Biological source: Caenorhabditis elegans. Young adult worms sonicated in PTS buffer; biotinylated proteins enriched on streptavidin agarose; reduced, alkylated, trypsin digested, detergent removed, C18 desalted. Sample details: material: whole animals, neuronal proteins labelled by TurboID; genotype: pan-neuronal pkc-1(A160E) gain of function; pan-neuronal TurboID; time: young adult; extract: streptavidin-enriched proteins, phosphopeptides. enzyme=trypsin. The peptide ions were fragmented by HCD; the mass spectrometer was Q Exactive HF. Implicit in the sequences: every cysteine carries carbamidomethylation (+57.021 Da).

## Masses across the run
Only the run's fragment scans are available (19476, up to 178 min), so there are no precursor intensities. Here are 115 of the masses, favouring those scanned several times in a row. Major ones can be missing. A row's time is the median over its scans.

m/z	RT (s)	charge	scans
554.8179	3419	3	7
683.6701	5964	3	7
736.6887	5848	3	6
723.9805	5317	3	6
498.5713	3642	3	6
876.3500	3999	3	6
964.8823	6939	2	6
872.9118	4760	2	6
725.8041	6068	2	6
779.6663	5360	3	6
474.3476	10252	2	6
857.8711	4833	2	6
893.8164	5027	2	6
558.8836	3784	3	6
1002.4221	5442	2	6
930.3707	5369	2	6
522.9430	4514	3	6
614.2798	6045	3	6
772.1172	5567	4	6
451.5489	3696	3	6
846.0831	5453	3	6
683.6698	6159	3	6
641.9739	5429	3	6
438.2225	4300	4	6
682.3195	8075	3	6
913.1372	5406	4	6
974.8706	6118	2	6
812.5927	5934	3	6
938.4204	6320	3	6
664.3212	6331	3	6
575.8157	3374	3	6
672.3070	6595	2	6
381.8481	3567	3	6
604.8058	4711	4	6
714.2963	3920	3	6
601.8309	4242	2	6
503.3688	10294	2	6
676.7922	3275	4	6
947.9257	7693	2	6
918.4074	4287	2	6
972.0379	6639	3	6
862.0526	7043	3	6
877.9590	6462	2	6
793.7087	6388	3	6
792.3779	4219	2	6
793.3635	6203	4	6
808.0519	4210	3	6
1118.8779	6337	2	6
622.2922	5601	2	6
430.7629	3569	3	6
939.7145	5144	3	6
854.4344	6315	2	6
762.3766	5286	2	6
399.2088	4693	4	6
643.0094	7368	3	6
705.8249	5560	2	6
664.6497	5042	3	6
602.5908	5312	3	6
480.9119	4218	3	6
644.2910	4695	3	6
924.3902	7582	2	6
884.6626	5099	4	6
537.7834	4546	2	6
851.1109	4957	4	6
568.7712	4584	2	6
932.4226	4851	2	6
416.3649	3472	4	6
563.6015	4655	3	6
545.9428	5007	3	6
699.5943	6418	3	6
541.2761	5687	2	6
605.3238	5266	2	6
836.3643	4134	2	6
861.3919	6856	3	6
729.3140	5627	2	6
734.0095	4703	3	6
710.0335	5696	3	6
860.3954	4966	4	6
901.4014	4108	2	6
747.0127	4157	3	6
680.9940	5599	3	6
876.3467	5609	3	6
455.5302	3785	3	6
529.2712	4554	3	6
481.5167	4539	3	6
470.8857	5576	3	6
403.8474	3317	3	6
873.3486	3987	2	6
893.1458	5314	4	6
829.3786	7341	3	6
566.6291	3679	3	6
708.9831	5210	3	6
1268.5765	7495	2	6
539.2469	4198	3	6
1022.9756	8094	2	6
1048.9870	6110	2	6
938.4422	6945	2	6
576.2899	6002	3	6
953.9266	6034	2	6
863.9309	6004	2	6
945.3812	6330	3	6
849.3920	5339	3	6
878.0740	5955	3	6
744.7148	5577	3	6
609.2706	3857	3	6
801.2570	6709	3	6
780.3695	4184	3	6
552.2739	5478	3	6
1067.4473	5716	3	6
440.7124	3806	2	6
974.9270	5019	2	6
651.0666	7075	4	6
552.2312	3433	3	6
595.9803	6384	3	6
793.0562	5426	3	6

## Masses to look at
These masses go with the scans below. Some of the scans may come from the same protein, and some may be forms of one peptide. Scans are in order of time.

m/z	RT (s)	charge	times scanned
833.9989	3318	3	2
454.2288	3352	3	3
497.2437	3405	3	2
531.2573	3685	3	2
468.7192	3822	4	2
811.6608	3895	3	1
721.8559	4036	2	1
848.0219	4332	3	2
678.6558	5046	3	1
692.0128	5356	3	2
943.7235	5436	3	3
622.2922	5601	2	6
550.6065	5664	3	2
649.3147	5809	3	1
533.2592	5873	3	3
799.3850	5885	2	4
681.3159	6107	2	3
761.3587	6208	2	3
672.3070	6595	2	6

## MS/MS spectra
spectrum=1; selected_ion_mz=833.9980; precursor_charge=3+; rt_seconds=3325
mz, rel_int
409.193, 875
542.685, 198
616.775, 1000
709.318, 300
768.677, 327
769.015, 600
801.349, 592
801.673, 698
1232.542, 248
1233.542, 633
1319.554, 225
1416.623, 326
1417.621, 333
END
Match: RNSS[Phospho]PSS[Phospho]AHPSPQTNCQNSQR
ID confidence: outside chance
Other contenders: RNS[Phospho]S[Phospho]PSSAHPSPQTNCQNSQR, outside chance; RNSS[Phospho]PS[Phospho]SAHPSPQTNCQNSQR, outside chance; RNSSPS[Phospho]S[Phospho]AHPSPQTNCQNSQR, outside chance
The fragments leave the site open.
From: Probable 3',5'-cyclic phosphodiesterase pde-2 (pde-2, P30645), if the peptide is right
Fragment annotation (first sequence): 542.685 = b9 2+ | 616.775 = y10 2+ | 801.349 = p-H3PO4 3+ | 1232.542 = y10 | 1319.554 = y11 | 1416.623 = y12 | 1417.621 = y12 M+1

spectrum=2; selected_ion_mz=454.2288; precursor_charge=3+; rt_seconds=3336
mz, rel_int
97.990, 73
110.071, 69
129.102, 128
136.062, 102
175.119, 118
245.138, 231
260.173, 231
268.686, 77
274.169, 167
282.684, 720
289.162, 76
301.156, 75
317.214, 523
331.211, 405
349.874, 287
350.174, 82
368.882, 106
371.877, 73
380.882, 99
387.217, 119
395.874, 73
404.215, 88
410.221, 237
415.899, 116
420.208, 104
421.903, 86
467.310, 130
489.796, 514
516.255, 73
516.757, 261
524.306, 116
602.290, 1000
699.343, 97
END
Match: KRIS[Phospho]PPPSENR
ID confidence: secure
From: C3H1-type domain-containing protein (rbm-26, A0A2K5ATS7)
Fragment annotation: 175.119 = y1 | 282.684 = b5-H3PO4 2+ | 289.162 = y2 | 331.211 = b6-H3PO4 2+ | 350.174 = y6 2+ | 467.310 = b4-H3PO4 | 602.290 = y5 | 699.343 = y6

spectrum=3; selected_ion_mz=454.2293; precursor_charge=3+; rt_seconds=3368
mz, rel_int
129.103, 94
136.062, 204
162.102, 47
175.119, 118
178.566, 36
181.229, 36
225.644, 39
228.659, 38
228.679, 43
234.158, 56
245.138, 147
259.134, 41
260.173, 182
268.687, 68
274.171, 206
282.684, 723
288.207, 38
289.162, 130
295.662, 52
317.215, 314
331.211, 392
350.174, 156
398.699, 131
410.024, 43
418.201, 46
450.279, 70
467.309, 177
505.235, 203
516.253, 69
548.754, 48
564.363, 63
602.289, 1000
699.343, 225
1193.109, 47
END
The same precursor as scan 2. Recurring here: scan 2's y1, y2, y5, y6 and y6 2+.
Match: KRIS[Phospho]PPPSENR
ID confidence: secure
From: C3H1-type domain-containing protein (rbm-26, A0A2K5ATS7)
Fragment annotation: 175.119 = y1 | 234.158 = b4-H3PO4 2+ | 282.684 = b5-H3PO4 2+ | 289.162 = y2 | 331.211 = b6-H3PO4 2+ | 350.174 = y6 2+ | 398.699 = y7 2+ | 418.201 = y3 | 467.309 = b4-H3PO4 | 505.235 = y4 | 564.363 = b5-H3PO4 | 602.289 = y5 | 699.343 = y6

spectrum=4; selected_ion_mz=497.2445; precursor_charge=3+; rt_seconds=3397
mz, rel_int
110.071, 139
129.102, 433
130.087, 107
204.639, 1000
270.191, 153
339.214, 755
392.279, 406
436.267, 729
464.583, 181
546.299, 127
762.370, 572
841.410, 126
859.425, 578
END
Match: RIS[Phospho]PPPSENREK
ID confidence: secure
From: C3H1-type domain-containing protein (rbm-26, A0A2K5ATS7)
Fragment annotation: 129.102 = y1-H2O | 130.087 = y1-NH3 | 270.191 = b2 | 339.214 = b3-H3PO4 | 436.267 = b4-H3PO4 | 464.583 = p-H3PO4 3+ | 546.299 = y4 | 762.370 = y6 | 841.410 = y7-H2O | 859.425 = y7

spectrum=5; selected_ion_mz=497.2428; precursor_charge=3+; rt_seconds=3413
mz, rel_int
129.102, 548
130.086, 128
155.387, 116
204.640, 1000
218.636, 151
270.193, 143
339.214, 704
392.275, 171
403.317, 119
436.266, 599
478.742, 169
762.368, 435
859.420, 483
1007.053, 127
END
The same precursor as scan 4 and at about the same time. Shared peaks include that scan's b2, y6 and y7.
Match: RIS[Phospho]PPPSENREK
ID confidence: probable
From: C3H1-type domain-containing protein (rbm-26, A0A2K5ATS7)
Fragment annotation: 129.102 = y1-H2O | 130.086 = y1-NH3 | 218.636 = b4-H3PO4 2+ | 270.193 = b2 | 339.214 = b3-H3PO4 | 436.266 = b4-H3PO4 | 478.742 = y8 2+ | 762.368 = y6 | 859.420 = y7

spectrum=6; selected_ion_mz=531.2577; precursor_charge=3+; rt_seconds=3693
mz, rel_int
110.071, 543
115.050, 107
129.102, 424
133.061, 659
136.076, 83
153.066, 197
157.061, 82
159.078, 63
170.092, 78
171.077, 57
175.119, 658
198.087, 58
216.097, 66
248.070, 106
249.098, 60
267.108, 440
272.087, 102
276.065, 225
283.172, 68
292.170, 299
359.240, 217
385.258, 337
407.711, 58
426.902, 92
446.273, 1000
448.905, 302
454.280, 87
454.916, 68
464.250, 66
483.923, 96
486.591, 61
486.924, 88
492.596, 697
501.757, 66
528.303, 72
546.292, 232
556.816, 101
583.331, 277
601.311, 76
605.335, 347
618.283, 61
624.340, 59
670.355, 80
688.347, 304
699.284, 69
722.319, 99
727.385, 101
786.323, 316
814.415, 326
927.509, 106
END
Match: GGTS[Phospho]PGKLSGSHSAIR
ID confidence: probable
Other contenders: GGT[Phospho]SPGKLSGSHSAIR, outside chance
The fragments leave the site open.
From: Uncharacterized protein B0303.7 (B0303.7, P34258)
Fragment annotation (first sequence): 110.071 = Imm-H | 115.050 = b2 | 159.078 = int(GT) | 175.119 = y1 | 198.087 = b3-H2O | 216.097 = b3 | 292.170 = y5 2+ | 359.240 = y3 | 407.711 = y8 2+ | 446.273 = y4 | 464.250 = y9 2+ | 528.303 = y10 2+ | 556.816 = y11 2+ | 583.331 = y5 | 605.335 = y12 2+ | 670.355 = y6 | 727.385 = y7 | 814.415 = y8 | 927.509 = y9

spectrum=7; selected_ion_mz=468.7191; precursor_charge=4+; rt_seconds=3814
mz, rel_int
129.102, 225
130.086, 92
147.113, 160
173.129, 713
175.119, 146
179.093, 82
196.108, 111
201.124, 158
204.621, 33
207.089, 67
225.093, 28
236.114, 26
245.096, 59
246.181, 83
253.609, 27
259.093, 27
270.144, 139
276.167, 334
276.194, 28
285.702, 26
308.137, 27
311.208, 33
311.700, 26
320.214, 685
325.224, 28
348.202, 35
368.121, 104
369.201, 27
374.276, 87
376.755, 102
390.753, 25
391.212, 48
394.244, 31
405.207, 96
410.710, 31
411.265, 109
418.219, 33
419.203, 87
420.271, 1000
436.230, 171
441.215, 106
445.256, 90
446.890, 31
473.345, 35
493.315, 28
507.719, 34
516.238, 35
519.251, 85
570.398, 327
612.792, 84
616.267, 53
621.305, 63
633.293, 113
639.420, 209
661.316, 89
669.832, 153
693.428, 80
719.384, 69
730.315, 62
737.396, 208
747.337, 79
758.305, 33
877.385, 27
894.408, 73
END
Match: KTS[Phospho]HPPLHFNNNETR
ID confidence: uncertain
Other contenders: KT[Phospho]SHPPLHFNNNETR, uncertain
The fragments leave the site open.
From: Probable 3',5'-cyclic phosphodiesterase pde-2 (pde-2, P30645)
Fragment annotation (first sequence): 175.119 = y1 | 259.093 = b4-NH3 2+ | 276.167 = y2 | 348.202 = int(PLH) | 405.207 = y3 | 436.230 = b4-H3PO4 | 445.256 = int(HPPL) | 446.890 = y11 3+ | 507.719 = y8-NH3 2+ | 516.238 = y8 2+ | 519.251 = y4 | 612.792 = y10-NH3 2+ | 616.267 = y5-NH3 | 621.305 = y10 2+ | 633.293 = y5 | 661.316 = y11-NH3 2+ | 669.832 = y11 2+ | 730.315 = y6-NH3 | 747.337 = y6 | 877.385 = y7-NH3 | 894.408 = y7

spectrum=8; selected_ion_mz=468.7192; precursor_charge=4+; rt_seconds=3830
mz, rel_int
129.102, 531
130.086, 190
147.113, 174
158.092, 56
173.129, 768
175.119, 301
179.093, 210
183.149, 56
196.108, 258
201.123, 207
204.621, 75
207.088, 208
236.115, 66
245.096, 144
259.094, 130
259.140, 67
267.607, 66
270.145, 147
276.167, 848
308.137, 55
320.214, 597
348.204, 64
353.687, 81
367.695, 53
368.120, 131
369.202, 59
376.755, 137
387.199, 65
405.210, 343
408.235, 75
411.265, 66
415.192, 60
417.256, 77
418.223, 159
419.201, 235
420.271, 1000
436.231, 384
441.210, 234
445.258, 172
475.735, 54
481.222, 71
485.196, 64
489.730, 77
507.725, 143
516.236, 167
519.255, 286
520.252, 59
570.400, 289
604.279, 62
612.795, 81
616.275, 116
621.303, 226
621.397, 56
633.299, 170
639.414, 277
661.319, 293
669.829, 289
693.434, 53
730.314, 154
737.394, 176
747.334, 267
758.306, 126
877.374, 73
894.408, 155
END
Match: KTS[Phospho]HPPLHFNNNETR
ID confidence: favoured
Other contenders: KT[Phospho]SHPPLHFNNNETR, outside chance
The fragments leave the site open.
From: Probable 3',5'-cyclic phosphodiesterase pde-2 (pde-2, P30645)
Fragment annotation (first sequence): 158.092 = y1-NH3 | 175.119 = y1 | 259.094 = b4-NH3 2+ | 259.140 = y2-NH3 | 267.607 = b4 2+ | 276.167 = y2 | 348.204 = int(PLH) | 387.199 = y3-H2O | 405.210 = y3 | 436.231 = b4-H3PO4 | 445.258 = int(HPPL) | 481.222 = b8-NH3 2+ | 489.730 = b8 2+ | 507.725 = y8-NH3 2+ | 516.236 = y8 2+ | 519.255 = y4 | 612.795 = y10-NH3 2+ | 616.275 = y5-NH3 | 621.303 = y10 2+ | 633.299 = y5 | 661.319 = y11-NH3 2+ | 669.829 = y11 2+ | 730.314 = y6-NH3 | 747.334 = y6 | 877.374 = y7-NH3 | 894.408 = y7

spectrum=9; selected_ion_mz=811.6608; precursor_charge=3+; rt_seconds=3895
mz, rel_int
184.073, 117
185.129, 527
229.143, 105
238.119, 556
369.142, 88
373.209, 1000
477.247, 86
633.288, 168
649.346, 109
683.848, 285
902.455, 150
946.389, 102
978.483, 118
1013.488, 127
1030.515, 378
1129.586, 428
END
Match: ALENDS[Phospho]DEDVGDDGKEEEMKK
ID confidence: uncertain
From: TFIIS central domain-containing protein (CELE_F59E12.9, O01900), if the peptide is right
Fragment annotation: 185.129 = b2 | 633.288 = y11 2+ | 978.483 = y8

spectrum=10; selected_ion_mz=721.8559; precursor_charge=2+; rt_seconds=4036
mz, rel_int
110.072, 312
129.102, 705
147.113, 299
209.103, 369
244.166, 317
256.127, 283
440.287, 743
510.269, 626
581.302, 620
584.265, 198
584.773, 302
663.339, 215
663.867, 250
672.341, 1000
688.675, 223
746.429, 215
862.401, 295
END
Match: SSVVHAPASS[Phospho]PPVK
ID confidence: favoured
Other contenders: SSVVHAPAS[Phospho]SPPVK, outside chance
The fragments leave the site open.
From: Protein kinase domain-containing protein (ttbk-7, Q22033)
Fragment annotation (first sequence): 110.072 = Imm-H | 129.102 = y1-H2O | 147.113 = y1 | 209.103 = int(HA) | 256.127 = b3-H2O | 440.287 = y4 | 510.269 = b5 | 581.302 = b6 | 862.401 = y8

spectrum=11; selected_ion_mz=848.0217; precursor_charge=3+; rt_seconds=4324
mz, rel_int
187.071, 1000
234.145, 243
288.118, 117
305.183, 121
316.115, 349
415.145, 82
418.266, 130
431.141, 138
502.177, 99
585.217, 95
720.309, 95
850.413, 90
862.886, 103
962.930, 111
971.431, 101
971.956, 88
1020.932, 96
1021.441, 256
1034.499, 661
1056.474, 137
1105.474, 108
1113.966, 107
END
Match: DAEDATSEAVNHST[Phospho]PSTSEDLASK
ID confidence: uncertain
Other contenders: DAEDATSEAVNHS[Phospho]TPSTSEDLASK, outside chance; DAEDATS[Phospho]EAVNHSTPSTSEDLASK, outside chance; DAEDAT[Phospho]SEAVNHSTPSTSEDLASK, outside chance
The fragments leave the site open.
From: TFIIS central domain-containing protein (CELE_F59E12.9, O01900)
Fragment annotation (first sequence): 187.071 = b2 | 234.145 = y2 | 288.118 = a3 | 305.183 = y3 | 316.115 = b3 | 418.266 = y4 | 431.141 = b4 | 502.177 = b5 | 585.217 = b6-H2O | 720.309 = y13 2+ | 850.413 = y8 | 971.956 = y19-H3PO4 2+ | 1020.932 = y19 2+ | 1034.499 = y10 | 1113.966 = y21 2+

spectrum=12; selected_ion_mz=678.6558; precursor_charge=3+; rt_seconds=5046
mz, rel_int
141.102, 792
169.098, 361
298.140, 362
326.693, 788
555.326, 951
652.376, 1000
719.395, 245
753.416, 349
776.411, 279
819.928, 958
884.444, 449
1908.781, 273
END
Match: S[Phospho]VESN[Deamidated]GRVELETPPPSVR
ID confidence: probable
From: Protein kinase domain-containing protein (ttbk-7, Q22033)
Fragment annotation: 169.098 = b2-H3PO4 | 298.140 = b3-H3PO4 | 326.693 = y6 2+ | 555.326 = y5 | 652.376 = y6 | 753.416 = y7 | 776.411 = y14 2+ | 819.928 = y15 2+ | 884.444 = y16 2+

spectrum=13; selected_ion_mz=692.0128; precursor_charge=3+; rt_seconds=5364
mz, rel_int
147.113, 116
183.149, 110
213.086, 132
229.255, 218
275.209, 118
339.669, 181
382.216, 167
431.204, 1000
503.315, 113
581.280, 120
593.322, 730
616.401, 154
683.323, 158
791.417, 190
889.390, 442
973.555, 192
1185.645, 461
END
Match: GPGGRSS[Phospho]PLPDEEVLLDKK
ID confidence: favoured
Other contenders: GPGGRS[Phospho]SPLPDEEVLLDKK, outside chance
The fragments leave the site open.
From: Major facilitator superfamily (MFS) profile domain-containing protein (vnut-1, O45678)
Fragment annotation (first sequence): 147.113 = y1 | 213.086 = int(PD) | 275.209 = y2 | 339.669 = b8-H3PO4 2+ | 503.315 = y4 | 581.280 = b7-H3PO4 | 593.322 = y10 2+ | 616.401 = y5 | 683.323 = int(PDEEVL) | 791.417 = b9-H3PO4 | 889.390 = b9 | 973.555 = y8 | 1185.645 = y10

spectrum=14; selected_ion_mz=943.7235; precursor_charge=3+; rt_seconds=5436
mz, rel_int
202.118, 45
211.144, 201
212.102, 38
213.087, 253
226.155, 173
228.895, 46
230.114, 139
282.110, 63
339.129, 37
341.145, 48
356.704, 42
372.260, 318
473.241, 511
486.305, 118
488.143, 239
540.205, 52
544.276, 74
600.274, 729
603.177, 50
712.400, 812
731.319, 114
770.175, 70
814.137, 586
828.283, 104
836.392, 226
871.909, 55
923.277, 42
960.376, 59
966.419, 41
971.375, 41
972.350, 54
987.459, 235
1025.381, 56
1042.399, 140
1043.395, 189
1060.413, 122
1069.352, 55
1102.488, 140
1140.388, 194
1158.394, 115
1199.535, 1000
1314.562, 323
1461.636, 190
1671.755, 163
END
Match: QTS[Phospho]GSNSDTEAPLFDPDCDPENPKK
ID confidence: outside chance
Other contenders: QTSGS[Phospho]NSDTEAPLFDPDCDPENPKK, outside chance; QTSGSNS[Phospho]DTEAPLFDPDCDPENPKK, outside chance; QTSGSNSDT[Phospho]EAPLFDPDCDPENPKK, outside chance
The fragments leave the site open.
From: L-serine deaminase (srdh-1, Q21080)
Fragment annotation (first sequence): 202.118 = a2 | 211.144 = int(PL) | 212.102 = b2-H2O | 213.087 = b2-NH3 | 226.155 = int(PK) | 230.114 = b2 | 341.145 = int(PEN) | 356.704 = y6 2+ | 372.260 = y3 | 473.241 = int(PLFD) | 486.305 = y4 | 488.143 = int(DPDC) | 600.274 = y10 2+ | 712.400 = y6 | 731.319 = y12 2+ | 836.392 = y14 2+ | 871.909 = y15 2+ | 987.459 = y8 | 1060.413 = b11-H3PO4 | 1069.352 = b10-H2O | 1102.488 = y9 | 1140.388 = b11-H2O | 1158.394 = b11 | 1199.535 = y10 | 1314.562 = y11 | 1461.636 = y12 | 1671.755 = y14

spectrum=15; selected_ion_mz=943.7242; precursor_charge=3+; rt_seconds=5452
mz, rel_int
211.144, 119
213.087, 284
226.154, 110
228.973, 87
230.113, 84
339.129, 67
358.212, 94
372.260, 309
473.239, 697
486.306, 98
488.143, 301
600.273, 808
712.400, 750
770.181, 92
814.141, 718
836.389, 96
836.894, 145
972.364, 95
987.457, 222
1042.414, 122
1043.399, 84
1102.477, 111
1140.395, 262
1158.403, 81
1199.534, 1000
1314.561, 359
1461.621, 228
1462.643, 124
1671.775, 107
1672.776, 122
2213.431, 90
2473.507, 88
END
Match: QTS[Phospho]GSNSDTEAPLFDPDCDPENPKK
ID confidence: outside chance
Other contenders: QTSGS[Phospho]NSDTEAPLFDPDCDPENPKK, outside chance; QTSGSNS[Phospho]DTEAPLFDPDCDPENPKK, outside chance; QTSGSNSDT[Phospho]EAPLFDPDCDPENPKK, outside chance
The fragments leave the site open.
From: L-serine deaminase (srdh-1, Q21080)
Fragment annotation (first sequence): 211.144 = int(PL) | 213.087 = b2-NH3 | 226.154 = int(PK) | 230.113 = b2 | 358.212 = int(PLF) | 372.260 = y3 | 473.239 = int(PLFD) | 486.306 = y4 | 488.143 = int(DPDC) | 600.273 = y10 2+ | 712.400 = y6 | 836.389 = y14 2+ | 836.894 = y14 2+ M+1 | 987.457 = y8 | 1102.477 = y9 | 1140.395 = b11-H2O | 1158.403 = b11 | 1199.534 = y10 | 1314.561 = y11 | 1461.621 = y12 | 1671.775 = y14 | 1672.776 = y14 M+1

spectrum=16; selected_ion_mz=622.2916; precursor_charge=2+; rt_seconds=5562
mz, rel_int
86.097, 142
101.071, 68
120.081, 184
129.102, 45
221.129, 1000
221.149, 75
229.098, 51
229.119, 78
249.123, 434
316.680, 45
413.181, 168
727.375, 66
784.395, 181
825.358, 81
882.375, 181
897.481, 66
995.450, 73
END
Match: TFLGPPYGS[Phospho]PK
ID confidence: probable
From: Uncharacterized protein B0303.7 (B0303.7, P34258)
Fragment annotation: 86.097 = Imm-L/I | 120.081 = Imm-F | 129.102 = y1-H2O | 221.129 = a2 | 249.123 = b2 | 413.181 = y7 2+ | 727.375 = y7-H3PO4 | 784.395 = y8-H3PO4 | 825.358 = y7 | 882.375 = y8 | 897.481 = y9-H3PO4

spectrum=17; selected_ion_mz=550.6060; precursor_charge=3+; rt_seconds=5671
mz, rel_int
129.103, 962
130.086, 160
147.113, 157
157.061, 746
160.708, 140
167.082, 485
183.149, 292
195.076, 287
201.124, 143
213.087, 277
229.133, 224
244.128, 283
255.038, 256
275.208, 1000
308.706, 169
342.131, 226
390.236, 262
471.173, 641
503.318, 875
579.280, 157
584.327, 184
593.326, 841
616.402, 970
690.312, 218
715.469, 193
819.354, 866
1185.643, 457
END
Match: SS[Phospho]PLPDEEVLLDKK
ID confidence: probable
Other contenders: S[Phospho]SPLPDEEVLLDKK, outside chance
The fragments leave the site open.
From: Major facilitator superfamily (MFS) profile domain-containing protein (vnut-1, O45678)
Fragment annotation (first sequence): 129.103 = y1-H2O | 130.086 = y1-NH3 | 147.113 = y1 | 157.061 = b2-H3PO4 | 213.087 = int(PD) | 244.128 = int(DK) | 255.038 = b2 | 275.208 = y2 | 308.706 = y5 2+ | 342.131 = int(PDE) | 390.236 = y3 | 471.173 = int(PDEE) | 503.318 = y4 | 579.280 = b6-H3PO4 | 593.326 = y10 2+ | 616.402 = y5 | 715.469 = y6 | 1185.643 = y10

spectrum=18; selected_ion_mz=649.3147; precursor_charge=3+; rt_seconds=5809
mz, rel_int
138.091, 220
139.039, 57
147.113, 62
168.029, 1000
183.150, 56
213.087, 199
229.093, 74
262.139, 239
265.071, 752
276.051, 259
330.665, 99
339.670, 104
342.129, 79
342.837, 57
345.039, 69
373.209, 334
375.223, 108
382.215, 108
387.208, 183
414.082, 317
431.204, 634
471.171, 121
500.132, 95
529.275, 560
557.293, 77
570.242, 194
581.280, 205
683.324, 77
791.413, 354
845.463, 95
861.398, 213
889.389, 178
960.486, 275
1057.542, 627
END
Match: GPGGRSS[Phospho]PLPDEEVLLDK
ID confidence: favoured
Other contenders: GPGGRS[Phospho]SPLPDEEVLLDK, outside chance
The fragments leave the site open.
From: Major facilitator superfamily (MFS) profile domain-containing protein (vnut-1, O45678)
Fragment annotation (first sequence): 147.113 = y1 | 262.139 = y2 | 339.670 = b8-H3PO4 2+ | 342.129 = int(PDE) | 375.223 = y3 | 471.171 = int(PDEE) | 529.275 = y9 2+ | 570.242 = int(PDEEV) | 581.280 = b7-H3PO4 | 683.324 = int(PDEEVL) | 791.413 = b9-H3PO4 | 845.463 = y7 | 861.398 = a9 | 889.389 = b9 | 960.486 = y8 | 1057.542 = y9

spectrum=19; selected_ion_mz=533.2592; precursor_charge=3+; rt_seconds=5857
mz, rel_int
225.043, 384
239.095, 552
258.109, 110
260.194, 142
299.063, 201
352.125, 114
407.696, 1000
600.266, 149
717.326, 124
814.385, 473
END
Match: VNEQELAPY[Phospho]LVSR
ID confidence: favoured
Other contenders: VNEQELAPYLVS[Phospho]R, outside chance
The fragments leave the site open.
From: Serine/threonine-protein kinase PRP4 homolog (prpf-4, Q19727)
Fragment annotation (first sequence): 258.109 = int(EQ) | 407.696 = y6 2+ | 600.266 = b5 | 717.326 = y5 | 814.385 = y6

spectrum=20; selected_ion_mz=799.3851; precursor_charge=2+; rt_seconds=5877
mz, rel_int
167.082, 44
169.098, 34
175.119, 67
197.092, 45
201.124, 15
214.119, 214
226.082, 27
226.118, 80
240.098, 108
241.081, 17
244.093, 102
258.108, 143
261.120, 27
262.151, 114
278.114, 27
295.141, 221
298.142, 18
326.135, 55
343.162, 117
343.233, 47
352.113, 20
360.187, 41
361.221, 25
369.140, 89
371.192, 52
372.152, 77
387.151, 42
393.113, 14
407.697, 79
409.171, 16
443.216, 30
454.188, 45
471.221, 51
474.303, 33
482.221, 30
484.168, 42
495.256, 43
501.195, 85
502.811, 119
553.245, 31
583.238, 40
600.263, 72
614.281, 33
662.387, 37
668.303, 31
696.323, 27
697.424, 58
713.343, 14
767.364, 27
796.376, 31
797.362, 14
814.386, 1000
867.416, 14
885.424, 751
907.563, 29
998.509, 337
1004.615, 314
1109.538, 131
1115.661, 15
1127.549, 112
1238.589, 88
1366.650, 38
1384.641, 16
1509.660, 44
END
Match: VNEQELAPY[Phospho]LVSR
ID confidence: secure
From: Serine/threonine-protein kinase PRP4 homolog (prpf-4, Q19727)
Fragment annotation: 169.098 = int(AP) | 175.119 = y1 | 197.092 = b2-NH3 | 214.119 = b2 | 226.082 = int(NE-H2O) | 240.098 = int(EQ-H2O) | 244.093 = int(NE) | 258.108 = int(EQ) | 262.151 = y2 | 326.135 = b3-NH3 | 343.162 = b3 | 361.221 = y3 | 369.140 = int(EQE-H2O) | 371.192 = int(QEL) | 372.152 = int(NEQ) | 387.151 = int(EQE) | 407.697 = y6 2+ | 443.216 = y7 2+ | 471.221 = b4 | 474.303 = y4 | 501.195 = int(NEQE) | 553.245 = int(PY[Phospho]LV) | 583.238 = b5-NH3 | 600.263 = b5 | 696.323 = b6-NH3 | 713.343 = b6 | 767.364 = b7-NH3 | 796.376 = y6-H2O | 797.362 = y6-NH3 | 814.386 = y6 | 867.416 = y7-H2O | 885.424 = y7 | 998.509 = y8 | 1109.538 = y9-H2O | 1127.549 = y9 | 1238.589 = y10-NH3 | 1366.650 = y11-H2O | 1384.641 = y11

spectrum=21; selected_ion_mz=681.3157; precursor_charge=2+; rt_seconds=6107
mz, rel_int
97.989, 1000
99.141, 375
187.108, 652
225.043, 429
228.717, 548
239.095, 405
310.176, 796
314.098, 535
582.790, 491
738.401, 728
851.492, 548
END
Match: VDS[Phospho]ELDLTVYK
ID confidence: probable
From: Cation-transporting P-type ATPase N-terminal domain-containing protein (catp-3, O16331)
Fragment annotation: 187.108 = a2 | 310.176 = y2 | 582.790 = y10-H3PO4 2+ | 738.401 = y6 | 851.492 = y7

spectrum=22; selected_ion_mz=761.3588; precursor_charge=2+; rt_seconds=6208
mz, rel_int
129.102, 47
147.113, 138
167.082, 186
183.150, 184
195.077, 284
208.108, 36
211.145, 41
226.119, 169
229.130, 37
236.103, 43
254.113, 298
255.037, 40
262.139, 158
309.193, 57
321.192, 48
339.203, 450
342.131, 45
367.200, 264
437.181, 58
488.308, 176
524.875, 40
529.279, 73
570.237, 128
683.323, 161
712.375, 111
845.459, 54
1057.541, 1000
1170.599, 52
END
Compared with scan 17, the neutral mass is about 128.09 Da lighter. Recurring here: that scan's b2 and y1. Shifted by that mass, divided by the ion's charge: scan 17's y3 to 262.139 (y2 here), y5 to 488.308 (y4 here), y10 to 1057.541 (y9 here), y10 2+ to 529.279 (y9 2+ here).
Match: SS[Phospho]PLPDEEVLLDK
ID confidence: probable
Other contenders: S[Phospho]SPLPDEEVLLDK, outside chance
The fragments leave the site open.
From: Major facilitator superfamily (MFS) profile domain-containing protein (vnut-1, O45678)
Fragment annotation (first sequence): 129.102 = y1-H2O | 147.113 = y1 | 183.150 = int(PL-CO) | 211.145 = int(PL) | 254.113 = b3-H3PO4 | 255.037 = b2 | 262.139 = y2 | 342.131 = int(PDE) | 367.200 = b4-H3PO4 | 488.308 = y4 | 529.279 = y9 2+ | 570.237 = int(PDEEV) | 683.323 = int(PDEEVL) | 712.375 = p-H3PO4 2+ | 845.459 = y7 | 1057.541 = y9

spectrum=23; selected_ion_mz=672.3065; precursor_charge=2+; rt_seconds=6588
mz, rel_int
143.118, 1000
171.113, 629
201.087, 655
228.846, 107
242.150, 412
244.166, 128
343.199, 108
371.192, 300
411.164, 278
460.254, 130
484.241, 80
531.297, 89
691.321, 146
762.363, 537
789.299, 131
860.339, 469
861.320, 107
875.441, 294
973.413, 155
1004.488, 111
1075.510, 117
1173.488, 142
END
Match: GIAEIACAFS[Phospho]PK
ID confidence: secure
From: Uncharacterized protein B0303.7 (B0303.7, P34258)
Fragment annotation: 143.118 = a2 | 171.113 = b2 | 201.087 = int(AE) | 242.150 = b3 | 244.166 = y2 | 343.199 = a4 | 371.192 = b4 | 411.164 = y3 | 460.254 = y4-H3PO4 | 531.297 = y5-H3PO4 | 691.321 = y6-H3PO4 | 762.363 = y7-H3PO4 | 789.299 = y6 | 860.339 = y7 | 875.441 = y8-H3PO4 | 973.413 = y8 | 1004.488 = y9-H3PO4 | 1173.488 = y10

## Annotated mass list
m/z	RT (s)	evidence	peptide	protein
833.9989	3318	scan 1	RNSS[Phospho]PSS[Phospho]AHPSPQTNCQNSQR (only a guess)	pde-2, if the peptide is right
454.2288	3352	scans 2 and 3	KRIS[Phospho]PPPSENR	rbm-26
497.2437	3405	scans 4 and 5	RIS[Phospho]PPPSENREK	rbm-26
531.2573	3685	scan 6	GGTS[Phospho]PGKLSGSHSAIR (site uncertain)	B0303.7
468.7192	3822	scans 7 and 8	KTS[Phospho]HPPLHFNNNETR (site uncertain)	pde-2
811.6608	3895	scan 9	ALENDS[Phospho]DEDVGDDGKEEEMKK (uncertain)	TFIIS central domain-containing protein (O01900), if the peptide is right
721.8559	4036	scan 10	SSVVHAPASS[Phospho]PPVK (site uncertain)	ttbk-7
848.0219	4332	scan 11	DAEDATSEAVNHST[Phospho]PSTSEDLASK (site uncertain)	TFIIS central domain-containing protein (O01900)
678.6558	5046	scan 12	S[Phospho]VESN[Deamidated]GRVELETPPPSVR	ttbk-7
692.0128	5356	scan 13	GPGGRSS[Phospho]PLPDEEVLLDKK (site uncertain)	vnut-1
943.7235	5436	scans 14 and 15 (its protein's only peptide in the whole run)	QTS[Phospho]GSNSDTEAPLFDPDCDPENPKK (site uncertain)	srdh-1 (rests on one peptide)
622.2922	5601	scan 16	TFLGPPYGS[Phospho]PK	B0303.7
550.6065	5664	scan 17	SS[Phospho]PLPDEEVLLDKK (site uncertain)	vnut-1
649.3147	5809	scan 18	GPGGRSS[Phospho]PLPDEEVLLDK (site uncertain)	vnut-1
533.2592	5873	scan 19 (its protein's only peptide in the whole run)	VNEQELAPY[Phospho]LVSR (site uncertain)	prpf-4 (rests on one peptide)
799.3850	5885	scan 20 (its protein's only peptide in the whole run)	VNEQELAPY[Phospho]LVSR	prpf-4 (rests on one peptide)
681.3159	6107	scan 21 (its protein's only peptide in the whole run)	VDS[Phospho]ELDLTVYK	catp-3 (rests on one peptide)
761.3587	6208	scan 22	SS[Phospho]PLPDEEVLLDK (site uncertain)	vnut-1
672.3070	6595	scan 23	GIAEIACAFS[Phospho]PK	B0303.7

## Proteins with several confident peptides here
- Scans 2, 3, 4 and 5: 2 peptides of C3H1-type domain-containing protein (rbm-26, A0A2K5ATS7). These scans cover residues 133-145 of its 721 residues.
- Scans 6, 16 and 23: 3 peptides of Uncharacterized protein B0303.7 (B0303.7, P34258). These scans cover residues 118-133, 407-417 and 423-434 of its 493 residues.
- Scans 10 and 12: 2 peptides of Protein kinase domain-containing protein (ttbk-7, Q22033). These scans cover residues 697-714 and 722-735 of its 776 residues.
- Scans 13, 17, 18 and 22: 4 peptides of Major facilitator superfamily (MFS) profile domain-containing protein (vnut-1, O45678). These scans cover residues 211-229 of its 445 residues.